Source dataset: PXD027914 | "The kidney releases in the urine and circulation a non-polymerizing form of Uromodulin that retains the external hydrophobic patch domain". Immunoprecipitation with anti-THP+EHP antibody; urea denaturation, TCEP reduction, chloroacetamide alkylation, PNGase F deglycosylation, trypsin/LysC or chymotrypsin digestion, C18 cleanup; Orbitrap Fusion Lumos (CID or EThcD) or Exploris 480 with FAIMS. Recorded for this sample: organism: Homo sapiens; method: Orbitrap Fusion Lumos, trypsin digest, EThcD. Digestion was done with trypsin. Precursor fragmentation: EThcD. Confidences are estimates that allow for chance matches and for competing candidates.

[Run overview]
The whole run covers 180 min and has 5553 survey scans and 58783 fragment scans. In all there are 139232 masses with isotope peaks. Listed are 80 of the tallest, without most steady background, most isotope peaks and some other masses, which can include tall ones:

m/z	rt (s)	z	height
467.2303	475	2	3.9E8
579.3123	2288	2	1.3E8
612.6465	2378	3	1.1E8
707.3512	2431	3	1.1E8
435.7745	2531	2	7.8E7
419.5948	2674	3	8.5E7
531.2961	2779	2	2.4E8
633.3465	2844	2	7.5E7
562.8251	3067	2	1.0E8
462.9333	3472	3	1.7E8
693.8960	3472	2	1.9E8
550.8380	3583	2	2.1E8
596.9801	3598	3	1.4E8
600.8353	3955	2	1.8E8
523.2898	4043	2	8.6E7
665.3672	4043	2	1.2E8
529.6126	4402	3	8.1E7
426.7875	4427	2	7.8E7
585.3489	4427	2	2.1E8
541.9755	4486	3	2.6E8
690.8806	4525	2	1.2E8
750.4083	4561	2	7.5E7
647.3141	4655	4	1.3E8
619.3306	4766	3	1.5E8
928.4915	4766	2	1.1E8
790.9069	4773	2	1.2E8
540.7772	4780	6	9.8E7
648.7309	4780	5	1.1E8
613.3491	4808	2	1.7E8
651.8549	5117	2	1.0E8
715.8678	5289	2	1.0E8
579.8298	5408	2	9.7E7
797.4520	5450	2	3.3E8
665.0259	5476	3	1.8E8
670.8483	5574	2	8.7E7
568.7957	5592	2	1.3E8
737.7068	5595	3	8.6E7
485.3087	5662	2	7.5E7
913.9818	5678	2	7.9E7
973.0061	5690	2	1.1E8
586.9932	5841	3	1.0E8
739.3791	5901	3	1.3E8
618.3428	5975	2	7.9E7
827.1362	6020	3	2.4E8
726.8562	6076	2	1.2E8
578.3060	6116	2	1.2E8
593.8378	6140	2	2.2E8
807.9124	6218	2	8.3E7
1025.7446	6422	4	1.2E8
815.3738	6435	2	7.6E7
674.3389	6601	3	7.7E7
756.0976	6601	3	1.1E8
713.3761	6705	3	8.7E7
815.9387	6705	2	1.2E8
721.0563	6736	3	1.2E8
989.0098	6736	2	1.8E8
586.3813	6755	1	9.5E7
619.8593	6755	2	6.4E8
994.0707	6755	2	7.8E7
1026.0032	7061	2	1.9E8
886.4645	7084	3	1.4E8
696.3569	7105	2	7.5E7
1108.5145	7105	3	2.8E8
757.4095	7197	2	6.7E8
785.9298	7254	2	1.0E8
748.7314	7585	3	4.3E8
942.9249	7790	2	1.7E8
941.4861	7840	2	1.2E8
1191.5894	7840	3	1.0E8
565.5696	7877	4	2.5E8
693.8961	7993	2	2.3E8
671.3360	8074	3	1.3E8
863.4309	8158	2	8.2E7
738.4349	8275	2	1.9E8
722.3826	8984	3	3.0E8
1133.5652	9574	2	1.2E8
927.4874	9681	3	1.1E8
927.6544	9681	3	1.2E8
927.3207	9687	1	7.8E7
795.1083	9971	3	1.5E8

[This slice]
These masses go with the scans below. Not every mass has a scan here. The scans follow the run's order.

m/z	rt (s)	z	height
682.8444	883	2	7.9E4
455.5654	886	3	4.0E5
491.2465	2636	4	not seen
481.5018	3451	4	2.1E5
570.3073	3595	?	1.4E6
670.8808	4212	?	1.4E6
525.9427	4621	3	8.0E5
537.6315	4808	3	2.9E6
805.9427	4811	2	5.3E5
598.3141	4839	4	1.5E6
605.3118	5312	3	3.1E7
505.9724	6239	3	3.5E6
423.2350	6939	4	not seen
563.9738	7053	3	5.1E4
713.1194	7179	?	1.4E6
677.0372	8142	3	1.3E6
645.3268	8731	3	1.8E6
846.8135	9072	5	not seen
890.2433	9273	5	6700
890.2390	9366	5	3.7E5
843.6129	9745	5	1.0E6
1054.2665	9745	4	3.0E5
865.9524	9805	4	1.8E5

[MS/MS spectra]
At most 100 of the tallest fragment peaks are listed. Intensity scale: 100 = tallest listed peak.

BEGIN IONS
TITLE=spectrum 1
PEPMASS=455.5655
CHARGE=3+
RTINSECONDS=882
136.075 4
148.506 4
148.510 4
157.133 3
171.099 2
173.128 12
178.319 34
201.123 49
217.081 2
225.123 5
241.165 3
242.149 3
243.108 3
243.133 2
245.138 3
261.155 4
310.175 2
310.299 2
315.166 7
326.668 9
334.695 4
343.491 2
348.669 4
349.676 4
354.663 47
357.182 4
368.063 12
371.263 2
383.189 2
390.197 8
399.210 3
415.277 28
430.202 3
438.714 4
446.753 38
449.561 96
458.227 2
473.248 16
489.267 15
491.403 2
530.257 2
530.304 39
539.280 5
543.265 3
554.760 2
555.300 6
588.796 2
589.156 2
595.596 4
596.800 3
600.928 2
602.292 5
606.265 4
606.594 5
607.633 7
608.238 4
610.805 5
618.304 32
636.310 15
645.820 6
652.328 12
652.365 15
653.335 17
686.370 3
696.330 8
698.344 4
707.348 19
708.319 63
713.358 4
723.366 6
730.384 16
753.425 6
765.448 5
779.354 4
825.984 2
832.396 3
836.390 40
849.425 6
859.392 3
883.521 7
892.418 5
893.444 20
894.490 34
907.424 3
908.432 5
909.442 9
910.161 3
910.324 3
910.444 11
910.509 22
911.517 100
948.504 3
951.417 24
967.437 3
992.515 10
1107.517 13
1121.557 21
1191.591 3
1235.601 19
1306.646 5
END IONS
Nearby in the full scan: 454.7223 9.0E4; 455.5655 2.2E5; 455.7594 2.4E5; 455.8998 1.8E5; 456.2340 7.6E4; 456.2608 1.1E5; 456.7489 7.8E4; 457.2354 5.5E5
Peptide call: QIRDEAYVENK (near certain, 99%)
Ions assigned:
y2+: 261.155
y3+: 390.197
y4+: 489.267
y5+: 652.328
y5++: 326.668
y6+: 723.366
y8+: 967.437
z2+: 245.138
z4+: 473.248
z5+: 636.310
z6+: 707.348
z7+: 836.390
z8+: 951.417
z9+: 1107.517
z10++: 610.805
b2+: 242.149
b6+: 713.358
b6++: 357.182
b7++: 438.714
c3+: 415.277
c4+: 530.304
c6+: 730.384
c7+: 893.444
c8+: 992.515
c9+: 1121.557
c10+: 1235.601
c10++: 618.304
b2-NH3+: 225.123
b6-NH3+: 696.330
b6-NH3++: 348.669
b7-NH3+: 859.392
b7-NH3++: 430.202
precursor-H2O+++: 449.561
Imm-Y: 136.075

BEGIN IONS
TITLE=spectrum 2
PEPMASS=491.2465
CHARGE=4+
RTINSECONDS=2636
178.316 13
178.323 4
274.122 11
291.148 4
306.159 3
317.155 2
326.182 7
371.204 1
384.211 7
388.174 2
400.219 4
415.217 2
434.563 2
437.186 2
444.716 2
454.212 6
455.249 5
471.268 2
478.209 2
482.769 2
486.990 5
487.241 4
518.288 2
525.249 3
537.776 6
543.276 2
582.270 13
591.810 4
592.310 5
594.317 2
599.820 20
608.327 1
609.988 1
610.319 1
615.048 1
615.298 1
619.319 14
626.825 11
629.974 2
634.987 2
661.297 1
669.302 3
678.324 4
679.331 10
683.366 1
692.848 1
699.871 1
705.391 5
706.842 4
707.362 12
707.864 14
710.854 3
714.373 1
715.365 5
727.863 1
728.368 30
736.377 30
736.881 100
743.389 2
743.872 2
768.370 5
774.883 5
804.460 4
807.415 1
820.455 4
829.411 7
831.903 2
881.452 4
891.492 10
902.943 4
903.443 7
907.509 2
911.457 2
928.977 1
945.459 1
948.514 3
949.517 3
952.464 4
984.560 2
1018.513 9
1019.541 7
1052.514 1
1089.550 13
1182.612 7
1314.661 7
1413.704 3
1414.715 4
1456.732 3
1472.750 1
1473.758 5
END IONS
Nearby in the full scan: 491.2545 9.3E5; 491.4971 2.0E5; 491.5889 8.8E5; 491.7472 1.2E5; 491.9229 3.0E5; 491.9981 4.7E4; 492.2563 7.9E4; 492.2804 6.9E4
Peptide call: C[Carbamidomethyl]KDGSINLFRPDQNAAR (very likely, 90%)
Ions assigned:
y9++: 537.776
y10++: 594.317
y11+++: 434.563
z4+: 415.217
z5+: 543.276
z8+: 911.457
z12++: 699.871
z13++: 743.389
z15++: 829.411
b6+: 661.297
b7++: 388.174
b8++: 444.716
c2+: 306.159
c4+: 478.209
c6+: 678.324
c9+: 1052.514
c12++: 710.854
c13++: 774.883
c14++: 831.903
c16++: 902.943
precursor-NH3++++: 486.990
precursor-NH3++++ isotope: 487.241
c16++ isotope: 903.443
Another precursor seems to contribute: LC[Carbamidomethyl]YAGSVLHAQPR (3+), giving b2+ 274.122, b3+ 437.186, y4+ 471.268, y5+ 608.327, y8+ 907.509

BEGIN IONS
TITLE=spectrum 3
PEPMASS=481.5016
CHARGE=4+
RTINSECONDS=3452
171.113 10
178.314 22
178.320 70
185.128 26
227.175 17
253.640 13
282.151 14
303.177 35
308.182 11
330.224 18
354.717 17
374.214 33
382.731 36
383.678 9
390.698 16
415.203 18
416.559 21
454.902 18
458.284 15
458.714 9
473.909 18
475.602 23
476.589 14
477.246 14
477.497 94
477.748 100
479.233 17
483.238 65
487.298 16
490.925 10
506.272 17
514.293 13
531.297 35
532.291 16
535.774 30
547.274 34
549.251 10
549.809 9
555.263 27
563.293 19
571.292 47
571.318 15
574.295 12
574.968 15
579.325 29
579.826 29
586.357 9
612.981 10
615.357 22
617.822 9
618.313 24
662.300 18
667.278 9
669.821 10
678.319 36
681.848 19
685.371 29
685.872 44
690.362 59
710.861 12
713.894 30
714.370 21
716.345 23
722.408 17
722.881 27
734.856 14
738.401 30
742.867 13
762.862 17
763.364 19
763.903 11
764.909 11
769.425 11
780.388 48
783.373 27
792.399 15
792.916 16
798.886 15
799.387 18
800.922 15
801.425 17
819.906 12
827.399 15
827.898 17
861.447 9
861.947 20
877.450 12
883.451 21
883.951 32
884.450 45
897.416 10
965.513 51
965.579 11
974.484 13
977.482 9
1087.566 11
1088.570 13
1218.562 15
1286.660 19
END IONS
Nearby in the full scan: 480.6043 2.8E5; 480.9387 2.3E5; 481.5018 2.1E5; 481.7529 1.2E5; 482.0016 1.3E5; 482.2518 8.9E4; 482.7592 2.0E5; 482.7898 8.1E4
Peptide call: AGGHGTGEVNAEGLAWLKR (near certain, 99%)
Ions assigned:
y10++: 579.325
y15++: 800.922
z4+: 586.357
z9++: 514.293
z10++: 571.318
z12++: 685.371
z15++: 792.916
z16++: 861.447
b8+: 667.278
b9++: 383.678
c7+: 555.263
c9+: 783.373
c10+: 897.416
c12++: 549.251
c15++: 669.821
c16++: 762.862
c18++: 883.451
y14-NH3++: 763.903
precursor-NH3++++: 477.246
y10++ isotope: 579.826
z12++ isotope: 685.872
c16++ isotope: 763.364
y15++ isotope: 801.425
c18++ isotope: 883.951
c18++ 2nd isotope: 884.450

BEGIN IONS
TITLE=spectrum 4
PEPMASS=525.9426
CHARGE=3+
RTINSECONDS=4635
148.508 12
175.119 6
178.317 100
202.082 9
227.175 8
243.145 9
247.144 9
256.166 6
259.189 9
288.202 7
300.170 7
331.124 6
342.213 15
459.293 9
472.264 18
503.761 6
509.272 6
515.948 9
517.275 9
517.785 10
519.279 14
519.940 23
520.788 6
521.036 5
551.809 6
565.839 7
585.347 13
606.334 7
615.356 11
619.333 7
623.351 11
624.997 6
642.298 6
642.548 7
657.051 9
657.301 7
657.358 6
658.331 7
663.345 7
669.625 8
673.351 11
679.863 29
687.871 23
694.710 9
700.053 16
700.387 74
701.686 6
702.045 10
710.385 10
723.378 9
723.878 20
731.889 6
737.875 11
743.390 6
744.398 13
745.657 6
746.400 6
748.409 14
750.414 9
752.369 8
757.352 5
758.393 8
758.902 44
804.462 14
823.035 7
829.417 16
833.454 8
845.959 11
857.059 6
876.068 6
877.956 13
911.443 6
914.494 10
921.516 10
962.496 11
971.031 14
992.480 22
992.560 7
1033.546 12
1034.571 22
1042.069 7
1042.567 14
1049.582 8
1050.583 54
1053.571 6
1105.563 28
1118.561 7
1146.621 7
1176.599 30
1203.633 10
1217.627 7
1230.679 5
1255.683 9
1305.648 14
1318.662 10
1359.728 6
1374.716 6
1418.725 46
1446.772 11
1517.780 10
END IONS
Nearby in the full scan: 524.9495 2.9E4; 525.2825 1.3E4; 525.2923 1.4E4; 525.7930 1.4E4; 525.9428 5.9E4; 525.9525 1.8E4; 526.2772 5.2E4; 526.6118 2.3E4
Peptide call: NSEDLRPYLAEIR (near certain, 99%)
Ions assigned:
y1+: 175.119
y2+: 288.202
y9++: 565.839
y10++: 623.351
y11++: 687.871
z4+: 472.264
z5+: 585.347
z6+: 748.409
z11++: 679.863
z12++: 723.378
b2+: 202.082
b3+: 331.124
c7+: 829.417
c8+: 992.480
c9+: 1105.563
c10+: 1176.599
c11+: 1305.648
c12+: 1418.725
z10+H+: 1230.679
z11+H+: 1359.728
precursor-H2O+++: 519.940

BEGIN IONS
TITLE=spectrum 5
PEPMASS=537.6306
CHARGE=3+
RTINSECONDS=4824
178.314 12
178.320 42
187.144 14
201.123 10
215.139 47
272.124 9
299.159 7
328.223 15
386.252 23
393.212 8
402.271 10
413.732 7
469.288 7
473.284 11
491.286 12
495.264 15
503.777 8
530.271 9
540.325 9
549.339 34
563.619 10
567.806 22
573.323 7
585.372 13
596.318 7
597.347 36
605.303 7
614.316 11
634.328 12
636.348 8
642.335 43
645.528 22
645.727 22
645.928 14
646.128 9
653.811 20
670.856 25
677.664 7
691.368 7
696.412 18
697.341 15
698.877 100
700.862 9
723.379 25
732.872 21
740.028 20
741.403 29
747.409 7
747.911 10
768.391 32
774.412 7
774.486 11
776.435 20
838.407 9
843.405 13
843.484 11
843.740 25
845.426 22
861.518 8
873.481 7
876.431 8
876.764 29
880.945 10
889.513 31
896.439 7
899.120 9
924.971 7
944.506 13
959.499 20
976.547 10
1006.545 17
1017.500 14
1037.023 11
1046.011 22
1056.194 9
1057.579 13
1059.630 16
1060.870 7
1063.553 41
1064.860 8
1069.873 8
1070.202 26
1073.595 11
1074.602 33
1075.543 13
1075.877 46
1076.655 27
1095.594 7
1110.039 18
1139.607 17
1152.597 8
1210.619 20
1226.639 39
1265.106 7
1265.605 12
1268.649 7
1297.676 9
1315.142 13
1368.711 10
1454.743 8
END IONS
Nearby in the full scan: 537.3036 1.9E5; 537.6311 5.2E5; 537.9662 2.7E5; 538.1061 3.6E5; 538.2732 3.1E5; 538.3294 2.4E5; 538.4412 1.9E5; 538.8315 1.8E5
Peptide call: TLIGFKPDSYSAALK (near certain, 99%)
Ions assigned:
y4+: 402.271
y11+: 1226.639
y12++: 642.335
y13++: 698.877
z4+: 386.252
z5+: 473.284
z6+: 636.348
z7+: 723.379
z8+: 838.407
z10+: 1063.553
z11+: 1210.619
z12++: 634.328
z14++: 747.409
b2+: 215.139
b3+: 328.223
c5+: 549.339
c7+: 774.486
c8+: 889.513
c9+: 976.547
c10+: 1139.607
c12+: 1297.676
c13+: 1368.711
c14++: 741.403
z12+H+: 1268.649
a2+: 187.144
z14++ isotope: 747.911

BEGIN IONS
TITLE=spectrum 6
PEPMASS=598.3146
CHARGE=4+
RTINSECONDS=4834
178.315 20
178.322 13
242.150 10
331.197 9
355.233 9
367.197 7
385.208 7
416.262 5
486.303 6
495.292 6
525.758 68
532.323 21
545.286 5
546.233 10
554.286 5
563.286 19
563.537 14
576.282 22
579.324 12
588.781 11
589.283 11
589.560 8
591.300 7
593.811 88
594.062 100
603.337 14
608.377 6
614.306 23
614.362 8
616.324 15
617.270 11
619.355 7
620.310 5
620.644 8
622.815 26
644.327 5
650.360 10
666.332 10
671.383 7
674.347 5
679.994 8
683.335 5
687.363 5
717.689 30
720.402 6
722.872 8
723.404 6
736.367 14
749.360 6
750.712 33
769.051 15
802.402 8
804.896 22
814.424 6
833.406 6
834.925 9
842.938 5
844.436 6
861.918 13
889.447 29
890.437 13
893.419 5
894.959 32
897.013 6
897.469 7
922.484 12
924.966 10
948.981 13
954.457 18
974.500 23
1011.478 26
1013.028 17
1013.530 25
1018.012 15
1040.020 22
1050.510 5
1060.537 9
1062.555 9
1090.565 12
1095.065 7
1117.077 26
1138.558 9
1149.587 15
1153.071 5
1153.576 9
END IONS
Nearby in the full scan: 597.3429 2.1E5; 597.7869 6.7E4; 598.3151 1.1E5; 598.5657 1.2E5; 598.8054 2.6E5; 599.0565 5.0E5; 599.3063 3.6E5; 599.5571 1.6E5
Peptide call: VSYKLDGHTEVTAPTATSPFLR (near certain, 99%)
Ions assigned:
y4+: 532.323
y5+: 619.355
y6+: 720.402
y15++: 814.424
y16++: 842.938
z5+: 603.337
z13++: 687.363
z16++: 834.925
z18++: 948.981
z19++: 1013.028
b17+++: 591.300
b18+++: 620.310
c3+: 367.197
c4+: 495.292
c5+: 608.377
c6+: 723.404
c12++: 674.347
c16++: 844.436
c17++: 894.959
c20++: 1060.537
c21++: 1117.077
precursor-H2O++++: 593.811
precursor-NH3++++: 594.062
b18+++ isotope: 620.644
z19++ isotope: 1013.530

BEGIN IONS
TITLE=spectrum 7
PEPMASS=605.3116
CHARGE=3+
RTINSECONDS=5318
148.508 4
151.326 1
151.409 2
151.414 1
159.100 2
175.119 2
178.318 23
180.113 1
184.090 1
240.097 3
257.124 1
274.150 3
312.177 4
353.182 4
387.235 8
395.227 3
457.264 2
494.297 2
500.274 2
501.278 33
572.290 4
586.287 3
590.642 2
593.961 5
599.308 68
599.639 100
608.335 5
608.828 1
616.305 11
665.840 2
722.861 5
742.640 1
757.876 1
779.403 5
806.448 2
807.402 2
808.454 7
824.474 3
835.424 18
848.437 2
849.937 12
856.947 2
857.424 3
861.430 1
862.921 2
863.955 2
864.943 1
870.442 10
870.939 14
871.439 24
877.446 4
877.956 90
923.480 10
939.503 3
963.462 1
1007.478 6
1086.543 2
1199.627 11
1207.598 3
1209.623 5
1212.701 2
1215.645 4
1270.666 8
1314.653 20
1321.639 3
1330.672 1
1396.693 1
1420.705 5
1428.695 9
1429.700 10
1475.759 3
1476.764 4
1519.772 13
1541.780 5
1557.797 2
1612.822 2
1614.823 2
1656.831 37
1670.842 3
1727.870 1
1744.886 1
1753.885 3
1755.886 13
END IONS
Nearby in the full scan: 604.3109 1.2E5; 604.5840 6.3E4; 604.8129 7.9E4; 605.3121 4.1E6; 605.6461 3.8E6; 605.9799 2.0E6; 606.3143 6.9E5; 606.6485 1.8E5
Peptide call: QQLNDIYDSLNVVHR (toss-up, 50%); alternatively QQLNDLYDSLNVVHR (toss-up, 50%)
Ions assigned (top candidate):
y1+: 175.119
y2+: 312.177
y7+: 824.474
y8+: 939.503
y10+: 1215.645
y11+: 1330.672
y11++: 665.840
y12++: 722.861
y13+: 1557.797
y13++: 779.403
z1+: 159.100
z3+: 395.227
z4+: 494.297
z5+: 608.335
z7+: 808.454
z8+: 923.480
z9+: 1086.543
z10+: 1199.627
z11+: 1314.653
z12+: 1428.695
z13+: 1541.780
z14++: 835.424
b2+: 257.124
c2+: 274.150
c3+: 387.235
c4+: 501.278
c5+: 616.305
c8+: 1007.478
c10+: 1207.598
c11+: 1321.639
c12+: 1420.705
c13+: 1519.772
c14+: 1656.831
z12+H+: 1429.700
z14+H+: 1670.842
b2-NH3+: 240.097
b3-NH3+: 353.182
precursor-H2O+++: 599.308
precursor-NH3+++: 599.639

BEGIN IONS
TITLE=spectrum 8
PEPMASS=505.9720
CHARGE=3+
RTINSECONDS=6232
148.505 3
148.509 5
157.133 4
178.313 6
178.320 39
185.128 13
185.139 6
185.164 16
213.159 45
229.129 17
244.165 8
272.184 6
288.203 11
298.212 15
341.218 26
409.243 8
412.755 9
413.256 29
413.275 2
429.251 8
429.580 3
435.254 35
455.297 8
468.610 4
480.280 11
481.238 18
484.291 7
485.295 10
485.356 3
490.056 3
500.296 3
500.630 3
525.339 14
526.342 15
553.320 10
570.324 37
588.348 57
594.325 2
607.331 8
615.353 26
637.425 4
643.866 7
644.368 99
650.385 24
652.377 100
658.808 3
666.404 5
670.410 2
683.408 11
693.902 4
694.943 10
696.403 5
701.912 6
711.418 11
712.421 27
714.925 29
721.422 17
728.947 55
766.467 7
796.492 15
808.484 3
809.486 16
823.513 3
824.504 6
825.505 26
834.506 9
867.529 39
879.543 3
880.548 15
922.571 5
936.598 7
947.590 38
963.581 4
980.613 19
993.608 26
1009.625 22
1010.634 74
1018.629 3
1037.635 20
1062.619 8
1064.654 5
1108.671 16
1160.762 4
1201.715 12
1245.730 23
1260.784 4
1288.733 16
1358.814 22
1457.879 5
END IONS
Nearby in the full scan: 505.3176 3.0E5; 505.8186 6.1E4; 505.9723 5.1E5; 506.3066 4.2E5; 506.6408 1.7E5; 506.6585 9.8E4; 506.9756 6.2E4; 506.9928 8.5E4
Peptide call: LVQPDLLALGAHLR (near certain, 99%)
Ions assigned:
y2+: 288.203
y5+: 553.320
y6+: 666.404
y11++: 588.348
y12++: 652.377
y12+++: 435.254
y13++: 701.912
z2+: 272.184
z3+: 409.243
z4+: 480.280
z6+: 650.385
z7+: 721.422
z8+: 834.506
z9+: 947.590
z10+: 1062.619
z12++: 644.368
z13++: 693.902
b2+: 213.159
b3+: 341.218
b9+: 963.581
c4+: 455.297
c5+: 570.324
c6+: 683.408
c7+: 796.492
c8+: 867.529
c9+: 980.613
c10+: 1037.635
c11+: 1108.671
c12+: 1245.730
c13+: 1358.814
y12-NH3++: 643.866
z12+H+: 1288.733
a2+: 185.164
precursor-NH3+++: 500.296
internal-LA-CO: 157.133
internal-LA: 185.128
internal-LLA: 298.212
precursor-NH3+++ isotope: 500.630

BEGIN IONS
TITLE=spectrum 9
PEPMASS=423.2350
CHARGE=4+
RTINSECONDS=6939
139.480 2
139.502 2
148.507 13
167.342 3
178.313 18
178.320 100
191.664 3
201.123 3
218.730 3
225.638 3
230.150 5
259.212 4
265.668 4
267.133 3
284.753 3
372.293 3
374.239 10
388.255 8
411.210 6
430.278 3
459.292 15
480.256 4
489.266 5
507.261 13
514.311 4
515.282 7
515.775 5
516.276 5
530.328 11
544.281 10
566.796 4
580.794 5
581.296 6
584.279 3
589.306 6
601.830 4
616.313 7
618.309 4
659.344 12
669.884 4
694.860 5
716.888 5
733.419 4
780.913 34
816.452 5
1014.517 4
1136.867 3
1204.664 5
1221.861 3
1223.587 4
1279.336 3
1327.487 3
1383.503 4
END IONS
Peptide call: LKDDELVEAFAALQK (very likely, 90%)
Ions assigned:
y3+: 388.255
y4+: 459.292
y4++: 230.150
y5+: 530.328
y5++: 265.668
z5+: 514.311
z11++: 601.830
z12++: 659.344
b9++: 507.261
b10++: 580.794
b11++: 616.313
c2+: 259.212
c3+: 374.239
c4+: 489.266
c5+: 618.309
c8++: 480.256
c9++: 515.775
c10++: 589.306
c13++: 716.888
c14++: 780.913
z7+H+: 733.419
c9++ isotope: 516.276
b10++ isotope: 581.296

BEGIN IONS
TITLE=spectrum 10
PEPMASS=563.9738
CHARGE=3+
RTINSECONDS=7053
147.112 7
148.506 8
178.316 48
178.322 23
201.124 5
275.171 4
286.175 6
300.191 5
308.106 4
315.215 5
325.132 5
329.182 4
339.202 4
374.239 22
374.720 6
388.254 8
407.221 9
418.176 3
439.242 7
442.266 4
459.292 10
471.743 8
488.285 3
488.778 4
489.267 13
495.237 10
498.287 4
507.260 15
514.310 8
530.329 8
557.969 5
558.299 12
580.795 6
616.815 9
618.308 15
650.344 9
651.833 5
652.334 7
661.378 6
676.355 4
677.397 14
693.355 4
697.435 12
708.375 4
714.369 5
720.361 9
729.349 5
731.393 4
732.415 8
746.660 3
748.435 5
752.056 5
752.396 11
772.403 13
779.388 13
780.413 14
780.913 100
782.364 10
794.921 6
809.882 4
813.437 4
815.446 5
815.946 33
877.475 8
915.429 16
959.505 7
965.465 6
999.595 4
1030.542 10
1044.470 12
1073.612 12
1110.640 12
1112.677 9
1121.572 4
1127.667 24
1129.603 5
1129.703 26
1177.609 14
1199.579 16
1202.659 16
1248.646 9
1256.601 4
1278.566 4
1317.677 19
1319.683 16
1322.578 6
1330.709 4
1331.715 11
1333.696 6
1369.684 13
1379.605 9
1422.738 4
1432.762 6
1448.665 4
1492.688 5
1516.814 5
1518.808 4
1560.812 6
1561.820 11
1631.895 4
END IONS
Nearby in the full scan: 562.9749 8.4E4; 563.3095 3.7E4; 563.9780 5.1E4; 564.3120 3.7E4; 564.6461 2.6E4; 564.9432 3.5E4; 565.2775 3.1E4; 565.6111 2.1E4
The same neutral mass as scan 9, in a different charge state, but 2 min later. The peaks in common include that scan's c3+, c4+, c5+, c14++, y3+, y4+, y5+ and z5+.
Peptide call: LKDDELVEAFAALQK (near certain, 99%)
Ions assigned:
y1+: 147.112
y2+: 275.171
y3+: 388.254
y4+: 459.292
y5+: 530.329
y6+: 677.397
y6++: 339.202
y7+: 748.435
y7++: 374.720
y8+: 877.475
y8++: 439.242
y9++: 488.778
y12+: 1333.696
z5+: 514.310
z6+: 661.378
z7+: 732.415
z10+: 1073.612
z11+: 1202.659
z12+: 1317.677
b6+: 714.369
b7+: 813.437
b7++: 407.221
b8++: 471.743
b9++: 507.260
b10++: 580.795
b12++: 651.833
b13++: 708.375
b14++: 772.403
c3+: 374.239
c4+: 489.267
c5+: 618.308
c6+: 731.393
c8+: 959.505
c9+: 1030.542
c10+: 1177.609
c11+: 1248.646
c12+: 1319.683
c13+: 1432.762
c14+: 1560.812
c14++: 780.913
y4-NH3+: 442.266
precursor-H2O+++: 557.969
precursor-NH3+++: 558.299
b12++ isotope: 652.334
c14+ isotope: 1561.820

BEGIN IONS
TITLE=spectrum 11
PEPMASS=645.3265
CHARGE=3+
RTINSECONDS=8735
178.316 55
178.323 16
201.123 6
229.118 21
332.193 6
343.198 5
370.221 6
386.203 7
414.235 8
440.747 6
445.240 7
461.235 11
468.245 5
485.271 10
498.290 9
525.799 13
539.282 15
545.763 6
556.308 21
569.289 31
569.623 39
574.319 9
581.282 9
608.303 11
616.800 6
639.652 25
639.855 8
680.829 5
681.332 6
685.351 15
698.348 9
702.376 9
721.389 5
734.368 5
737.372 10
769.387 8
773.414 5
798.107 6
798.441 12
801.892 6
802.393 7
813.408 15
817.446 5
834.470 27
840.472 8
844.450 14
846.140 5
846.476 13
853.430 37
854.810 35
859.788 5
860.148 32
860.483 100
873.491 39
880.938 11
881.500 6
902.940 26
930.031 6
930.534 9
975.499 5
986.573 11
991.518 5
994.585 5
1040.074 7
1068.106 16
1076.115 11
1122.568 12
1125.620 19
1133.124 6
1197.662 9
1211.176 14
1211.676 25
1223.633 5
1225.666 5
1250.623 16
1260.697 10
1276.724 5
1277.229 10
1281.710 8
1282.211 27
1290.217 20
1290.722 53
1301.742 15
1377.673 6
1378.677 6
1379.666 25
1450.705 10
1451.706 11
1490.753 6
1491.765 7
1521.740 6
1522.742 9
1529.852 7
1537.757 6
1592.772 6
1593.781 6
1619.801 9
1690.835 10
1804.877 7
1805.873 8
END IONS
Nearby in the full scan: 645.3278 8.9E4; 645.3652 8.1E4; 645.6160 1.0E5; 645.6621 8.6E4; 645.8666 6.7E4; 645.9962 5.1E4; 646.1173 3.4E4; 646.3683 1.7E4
Peptide call: LDPAAAEQFFAAQIEANK (near certain, 99%)
Ions assigned:
y3+: 332.193
y4+: 461.235
y5+: 574.319
y6+: 702.376
y7+: 773.414
y8+: 844.450
y9+: 991.518
y12++: 698.348
y14+: 1537.757
y14++: 769.387
y16++: 853.430
y16+++: 569.289
z9+: 975.499
z10+: 1122.568
z11+: 1250.623
z12+: 1379.666
z13+: 1450.705
z14+: 1521.740
z15+: 1592.772
z17++: 902.940
b2+: 229.118
b5+: 468.245
b6+: 539.282
c3+: 343.198
c4+: 414.235
c5+: 485.271
c6+: 556.308
c7+: 685.351
c8+: 813.408
c13+: 1377.673
c14+: 1490.753
c15+: 1619.801
c16+: 1690.835
c17+: 1804.877
z13+H+: 1451.706
z14+H+: 1522.742
z15+H+: 1593.781
z17+H+: 1805.873
a2+: 201.123
precursor-NH3+++: 639.652
y16+++ isotope: 569.623
c13+ isotope: 1378.677
c14+ isotope: 1491.765

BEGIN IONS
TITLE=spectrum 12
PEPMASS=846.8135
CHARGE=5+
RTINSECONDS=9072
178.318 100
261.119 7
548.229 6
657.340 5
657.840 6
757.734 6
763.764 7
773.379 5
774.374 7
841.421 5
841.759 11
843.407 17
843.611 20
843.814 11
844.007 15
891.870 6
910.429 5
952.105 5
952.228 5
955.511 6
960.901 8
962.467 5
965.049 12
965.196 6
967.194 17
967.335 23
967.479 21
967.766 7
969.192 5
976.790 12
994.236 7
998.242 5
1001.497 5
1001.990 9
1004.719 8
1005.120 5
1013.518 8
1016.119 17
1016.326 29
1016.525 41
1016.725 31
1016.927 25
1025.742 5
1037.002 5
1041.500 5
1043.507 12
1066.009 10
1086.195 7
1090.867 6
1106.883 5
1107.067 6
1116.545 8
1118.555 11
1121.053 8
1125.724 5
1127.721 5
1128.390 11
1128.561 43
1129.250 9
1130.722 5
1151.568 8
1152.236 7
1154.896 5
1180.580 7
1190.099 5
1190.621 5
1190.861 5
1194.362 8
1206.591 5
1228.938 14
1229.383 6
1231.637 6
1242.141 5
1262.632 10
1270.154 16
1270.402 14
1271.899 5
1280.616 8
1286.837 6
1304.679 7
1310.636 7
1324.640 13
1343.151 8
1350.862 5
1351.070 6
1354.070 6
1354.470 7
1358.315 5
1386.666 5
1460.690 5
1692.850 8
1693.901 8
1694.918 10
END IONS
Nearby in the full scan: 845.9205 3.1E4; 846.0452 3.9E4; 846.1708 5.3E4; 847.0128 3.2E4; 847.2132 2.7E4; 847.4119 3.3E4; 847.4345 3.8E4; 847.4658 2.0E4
Peptide call: NETADKPFGTLIDVYQSGFEFIGHSM[Oxidation]RPAPLSDPSSFR (toss-up, 45%)
Ions assigned:
y24+++: 910.429
y29+++: 1090.867
z12++: 657.340
z13+: 1460.690
z14++: 774.374
z18++: 1001.497
z19++: 1066.009
c2+: 261.119
c5+: 548.229
c7+: 773.379
c12+: 1304.679
c15++: 841.421
c31+++: 1151.568
c37+++: 1358.315
precursor-NH3^5: 843.407
z12++ isotope: 657.840
precursor-NH3^5 isotope: 843.611
precursor-NH3^5 2nd isotope: 843.814
precursor-NH3^5 3rd isotope: 844.007

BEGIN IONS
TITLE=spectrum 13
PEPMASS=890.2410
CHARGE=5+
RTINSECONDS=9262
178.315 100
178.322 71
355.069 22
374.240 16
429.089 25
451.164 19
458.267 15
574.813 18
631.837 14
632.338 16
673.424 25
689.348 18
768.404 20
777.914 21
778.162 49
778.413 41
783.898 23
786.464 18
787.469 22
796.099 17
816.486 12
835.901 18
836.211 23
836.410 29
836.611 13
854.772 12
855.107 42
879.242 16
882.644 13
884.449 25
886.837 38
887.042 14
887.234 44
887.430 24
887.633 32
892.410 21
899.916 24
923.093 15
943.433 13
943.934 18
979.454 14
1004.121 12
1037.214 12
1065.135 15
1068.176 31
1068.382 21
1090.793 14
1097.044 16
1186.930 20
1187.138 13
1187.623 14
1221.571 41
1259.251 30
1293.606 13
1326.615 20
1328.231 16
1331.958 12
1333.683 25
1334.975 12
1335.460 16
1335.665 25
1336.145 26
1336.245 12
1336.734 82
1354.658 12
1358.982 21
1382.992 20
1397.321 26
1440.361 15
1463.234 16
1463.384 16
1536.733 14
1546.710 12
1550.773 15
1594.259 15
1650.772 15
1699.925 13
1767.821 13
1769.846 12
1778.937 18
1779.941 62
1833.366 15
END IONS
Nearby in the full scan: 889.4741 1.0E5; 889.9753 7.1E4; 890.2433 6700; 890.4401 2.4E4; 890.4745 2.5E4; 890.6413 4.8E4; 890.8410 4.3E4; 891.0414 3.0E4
Peptide call: KLDVLSNEILLEANEWGGHLAGMASEEM[Oxidation]DNAYQIPGKYPK (toss-up, 45%); alternatively KLDVISNEILLEANEWGGHLAGMASEEM[Oxidation]DNAYQIPGKYPK (toss-up, 45%)
Ions assigned (top candidate):
y15++: 899.916
y16++: 943.433
y35+++: 1293.606
y39+++: 1440.361
z7+: 786.464
z10++: 574.813
z11++: 631.837
z12++: 689.348
z29+++: 1065.135
z37+++: 1358.982
z38+++: 1397.321
b21+++: 768.404
b24+++: 854.772
c3+: 374.240
c6+: 673.424
c7+: 787.469
c25++: 1333.683
c30++: 1650.772
c32++: 1767.821
c33+++: 1221.571
precursor-NH3^5: 886.837
z11++ isotope: 632.338
precursor-NH3^5 isotope: 887.042
y16++ isotope: 943.934

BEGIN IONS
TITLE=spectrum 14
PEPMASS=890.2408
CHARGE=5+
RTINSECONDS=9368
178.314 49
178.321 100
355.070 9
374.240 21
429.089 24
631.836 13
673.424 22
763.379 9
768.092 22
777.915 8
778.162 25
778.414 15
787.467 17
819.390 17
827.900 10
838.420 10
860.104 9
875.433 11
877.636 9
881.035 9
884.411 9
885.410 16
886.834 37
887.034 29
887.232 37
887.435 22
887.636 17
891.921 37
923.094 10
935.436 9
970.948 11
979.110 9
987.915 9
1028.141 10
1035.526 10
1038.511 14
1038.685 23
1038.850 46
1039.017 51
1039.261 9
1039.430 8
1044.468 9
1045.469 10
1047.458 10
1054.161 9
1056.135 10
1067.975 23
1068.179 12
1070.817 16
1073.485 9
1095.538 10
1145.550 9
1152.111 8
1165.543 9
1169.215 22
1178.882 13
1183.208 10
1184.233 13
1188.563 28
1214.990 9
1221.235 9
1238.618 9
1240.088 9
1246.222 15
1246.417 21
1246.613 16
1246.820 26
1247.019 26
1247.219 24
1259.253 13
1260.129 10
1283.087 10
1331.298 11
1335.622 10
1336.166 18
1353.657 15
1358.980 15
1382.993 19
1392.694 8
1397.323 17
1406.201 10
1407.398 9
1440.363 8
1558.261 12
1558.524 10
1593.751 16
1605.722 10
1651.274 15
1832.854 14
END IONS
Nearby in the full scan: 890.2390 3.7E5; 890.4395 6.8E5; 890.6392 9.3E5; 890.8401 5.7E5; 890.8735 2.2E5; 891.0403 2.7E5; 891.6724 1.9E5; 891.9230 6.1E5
Peptide call: KLDVLSNEILLEANEWGGHLAGM[Oxidation]ASEEMDNAYQIPGKYPK (toss-up, 45%); alternatively KLDVISNEILLEANEWGGHLAGM[Oxidation]ASEEMDNAYQIPGKYPK (toss-up, 45%)
Ions assigned (top candidate):
y15++: 891.921
y16++: 935.436
y17++: 970.948
y18++: 1044.468
y36+++: 1331.298
y39+++: 1440.363
z11++: 631.836
z14++: 819.390
z33+++: 1221.235
z37+++: 1358.980
z38+++: 1397.323
b21++: 1152.111
b24+++: 860.104
c3+: 374.240
c6+: 673.424
c7+: 787.467
c26++: 1406.201
c29++: 1593.751
c32+++: 1178.882
precursor-NH3^5: 886.834
precursor-NH3^5 isotope: 887.034
precursor-NH3^5 2nd isotope: 887.232
precursor-NH3^5 3rd isotope: 887.435

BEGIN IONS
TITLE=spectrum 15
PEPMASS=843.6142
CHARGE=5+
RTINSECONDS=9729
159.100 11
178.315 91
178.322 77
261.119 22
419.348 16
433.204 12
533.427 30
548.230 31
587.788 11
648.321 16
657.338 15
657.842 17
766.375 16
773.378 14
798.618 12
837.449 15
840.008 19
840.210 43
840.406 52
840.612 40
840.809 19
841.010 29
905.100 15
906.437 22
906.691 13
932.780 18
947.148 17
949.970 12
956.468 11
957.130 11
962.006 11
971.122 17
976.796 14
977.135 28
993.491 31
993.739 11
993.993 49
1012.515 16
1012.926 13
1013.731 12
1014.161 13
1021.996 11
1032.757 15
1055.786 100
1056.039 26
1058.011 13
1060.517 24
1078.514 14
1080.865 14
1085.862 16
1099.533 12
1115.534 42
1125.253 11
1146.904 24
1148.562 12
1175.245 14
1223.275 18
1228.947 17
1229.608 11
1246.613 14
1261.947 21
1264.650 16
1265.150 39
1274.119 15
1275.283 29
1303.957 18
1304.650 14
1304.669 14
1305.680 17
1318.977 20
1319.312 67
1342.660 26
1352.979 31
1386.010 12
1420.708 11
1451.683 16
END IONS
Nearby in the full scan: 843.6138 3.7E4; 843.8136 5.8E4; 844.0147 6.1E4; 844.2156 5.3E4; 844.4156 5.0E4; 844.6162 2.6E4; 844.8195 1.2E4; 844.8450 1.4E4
Peptide call: NETADKPFGTLIDVYQSGFEFIGHSMRPAPLSDPSSFR (very likely, 90%)
Ions assigned:
y24+++: 905.100
y27+++: 1014.161
z1+: 159.100
z10+: 1060.517
z12++: 657.338
z14++: 766.375
z18++: 993.491
z19++: 1058.011
z25+++: 932.780
z26+++: 971.122
z33+++: 1223.275
z36+++: 1318.977
b11++: 587.788
c2+: 261.119
c4+: 433.204
c5+: 548.230
c7+: 773.378
c10+: 1078.514
c20++: 1115.534
c23++: 1274.119
c24++: 1342.660
c26++: 1451.683
c32+++: 1175.245
c36+++: 1303.957
c37+++: 1352.979
precursor-H2O^5: 840.008
precursor-NH3^5: 840.210
z12++ isotope: 657.842
precursor-NH3^5 isotope: 840.406
precursor-NH3^5 2nd isotope: 840.612
precursor-NH3^5 3rd isotope: 840.809
z18++ isotope: 993.993
z36+++ isotope: 1319.312

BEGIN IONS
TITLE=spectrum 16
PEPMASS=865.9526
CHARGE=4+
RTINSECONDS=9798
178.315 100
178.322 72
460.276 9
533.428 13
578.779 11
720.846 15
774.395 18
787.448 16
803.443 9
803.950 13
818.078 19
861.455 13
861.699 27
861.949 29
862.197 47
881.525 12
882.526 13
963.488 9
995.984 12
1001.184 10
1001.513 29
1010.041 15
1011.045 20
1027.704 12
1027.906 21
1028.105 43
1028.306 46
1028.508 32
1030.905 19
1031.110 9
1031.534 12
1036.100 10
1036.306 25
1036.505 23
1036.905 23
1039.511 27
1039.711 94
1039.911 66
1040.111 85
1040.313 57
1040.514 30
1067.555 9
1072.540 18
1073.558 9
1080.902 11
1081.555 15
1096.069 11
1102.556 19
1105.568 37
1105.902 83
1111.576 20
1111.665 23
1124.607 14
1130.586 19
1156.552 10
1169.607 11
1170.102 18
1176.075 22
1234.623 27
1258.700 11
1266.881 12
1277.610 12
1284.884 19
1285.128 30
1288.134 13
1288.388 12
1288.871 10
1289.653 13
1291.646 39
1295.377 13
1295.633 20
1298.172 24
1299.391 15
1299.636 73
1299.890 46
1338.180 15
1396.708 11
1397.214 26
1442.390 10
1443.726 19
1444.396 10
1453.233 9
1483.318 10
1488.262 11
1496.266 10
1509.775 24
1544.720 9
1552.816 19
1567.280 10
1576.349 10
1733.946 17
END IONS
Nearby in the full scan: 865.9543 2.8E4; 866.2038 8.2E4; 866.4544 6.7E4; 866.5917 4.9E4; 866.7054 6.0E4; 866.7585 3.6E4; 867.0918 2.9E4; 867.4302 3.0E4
Peptide call: GFHLLTTKPVM[Oxidation]YIANVAEDGFENNPLLDVVK (near certain, 99%)
Ions assigned:
y4+: 460.276
y25++: 1396.708
z8+: 881.525
z10+: 1124.607
z13+: 1443.726
z20++: 1102.556
z21++: 1176.075
z24++: 1338.180
z29+++: 1080.902
b21+++: 774.395
b26+++: 963.488
b27+++: 1001.184
b28+++: 1039.511
b29+++: 1072.540
b30+++: 1105.568
c7+: 787.448
c10+: 1111.665
c11+: 1258.700
c14++: 803.443
c18++: 1010.041
c19++: 1067.555
c20++: 1096.069
c21++: 1169.607
c26++: 1453.233
c27++: 1509.775
c28++: 1567.280
z8+H+: 882.526
precursor-H2O++++: 861.455
precursor-NH3++++: 861.699
c14++ isotope: 803.950
precursor-NH3++++ isotope: 861.949
precursor-NH3++++ 2nd isotope: 862.197
b27+++ isotope: 1001.513
b30+++ isotope: 1105.902
c21++ isotope: 1170.102
y25++ isotope: 1397.214

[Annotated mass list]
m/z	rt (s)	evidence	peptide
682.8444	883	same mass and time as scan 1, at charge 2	QIRDEAYVENK
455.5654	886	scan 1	QIRDEAYVENK
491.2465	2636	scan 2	C[Carbamidomethyl]KDGSINLFRPDQNAAR
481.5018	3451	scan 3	AGGHGTGEVNAEGLAWLKR
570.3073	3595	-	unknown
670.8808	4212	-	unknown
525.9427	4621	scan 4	NSEDLRPYLAEIR
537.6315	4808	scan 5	TLIGFKPDSYSAALK
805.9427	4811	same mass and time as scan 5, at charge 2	TLIGFKPDSYSAALK
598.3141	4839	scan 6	VSYKLDGHTEVTAPTATSPFLR
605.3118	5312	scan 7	QQLNDIYDSLNVVHR (I or L uncertain)
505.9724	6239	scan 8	LVQPDLLALGAHLR
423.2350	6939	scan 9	LKDDELVEAFAALQK
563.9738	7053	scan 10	LKDDELVEAFAALQK
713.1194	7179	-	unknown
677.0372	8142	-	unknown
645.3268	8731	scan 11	LDPAAAEQFFAAQIEANK
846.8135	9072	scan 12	NETADKPFGTLIDVYQSGFEFIGHSM[Oxidation]RPAPLSDPSSFR (only a guess)
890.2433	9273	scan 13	KLDVLSNEILLEANEWGGHLAGMASEEM[Oxidation]DNAYQIPGKYPK (I or L uncertain)
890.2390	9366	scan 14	KLDVLSNEILLEANEWGGHLAGM[Oxidation]ASEEMDNAYQIPGKYPK (I or L uncertain)
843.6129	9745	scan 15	NETADKPFGTLIDVYQSGFEFIGHSMRPAPLSDPSSFR
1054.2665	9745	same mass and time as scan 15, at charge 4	NETADKPFGTLIDVYQSGFEFIGHSMRPAPLSDPSSFR
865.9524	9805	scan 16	GFHLLTTKPVM[Oxidation]YIANVAEDGFENNPLLDVVK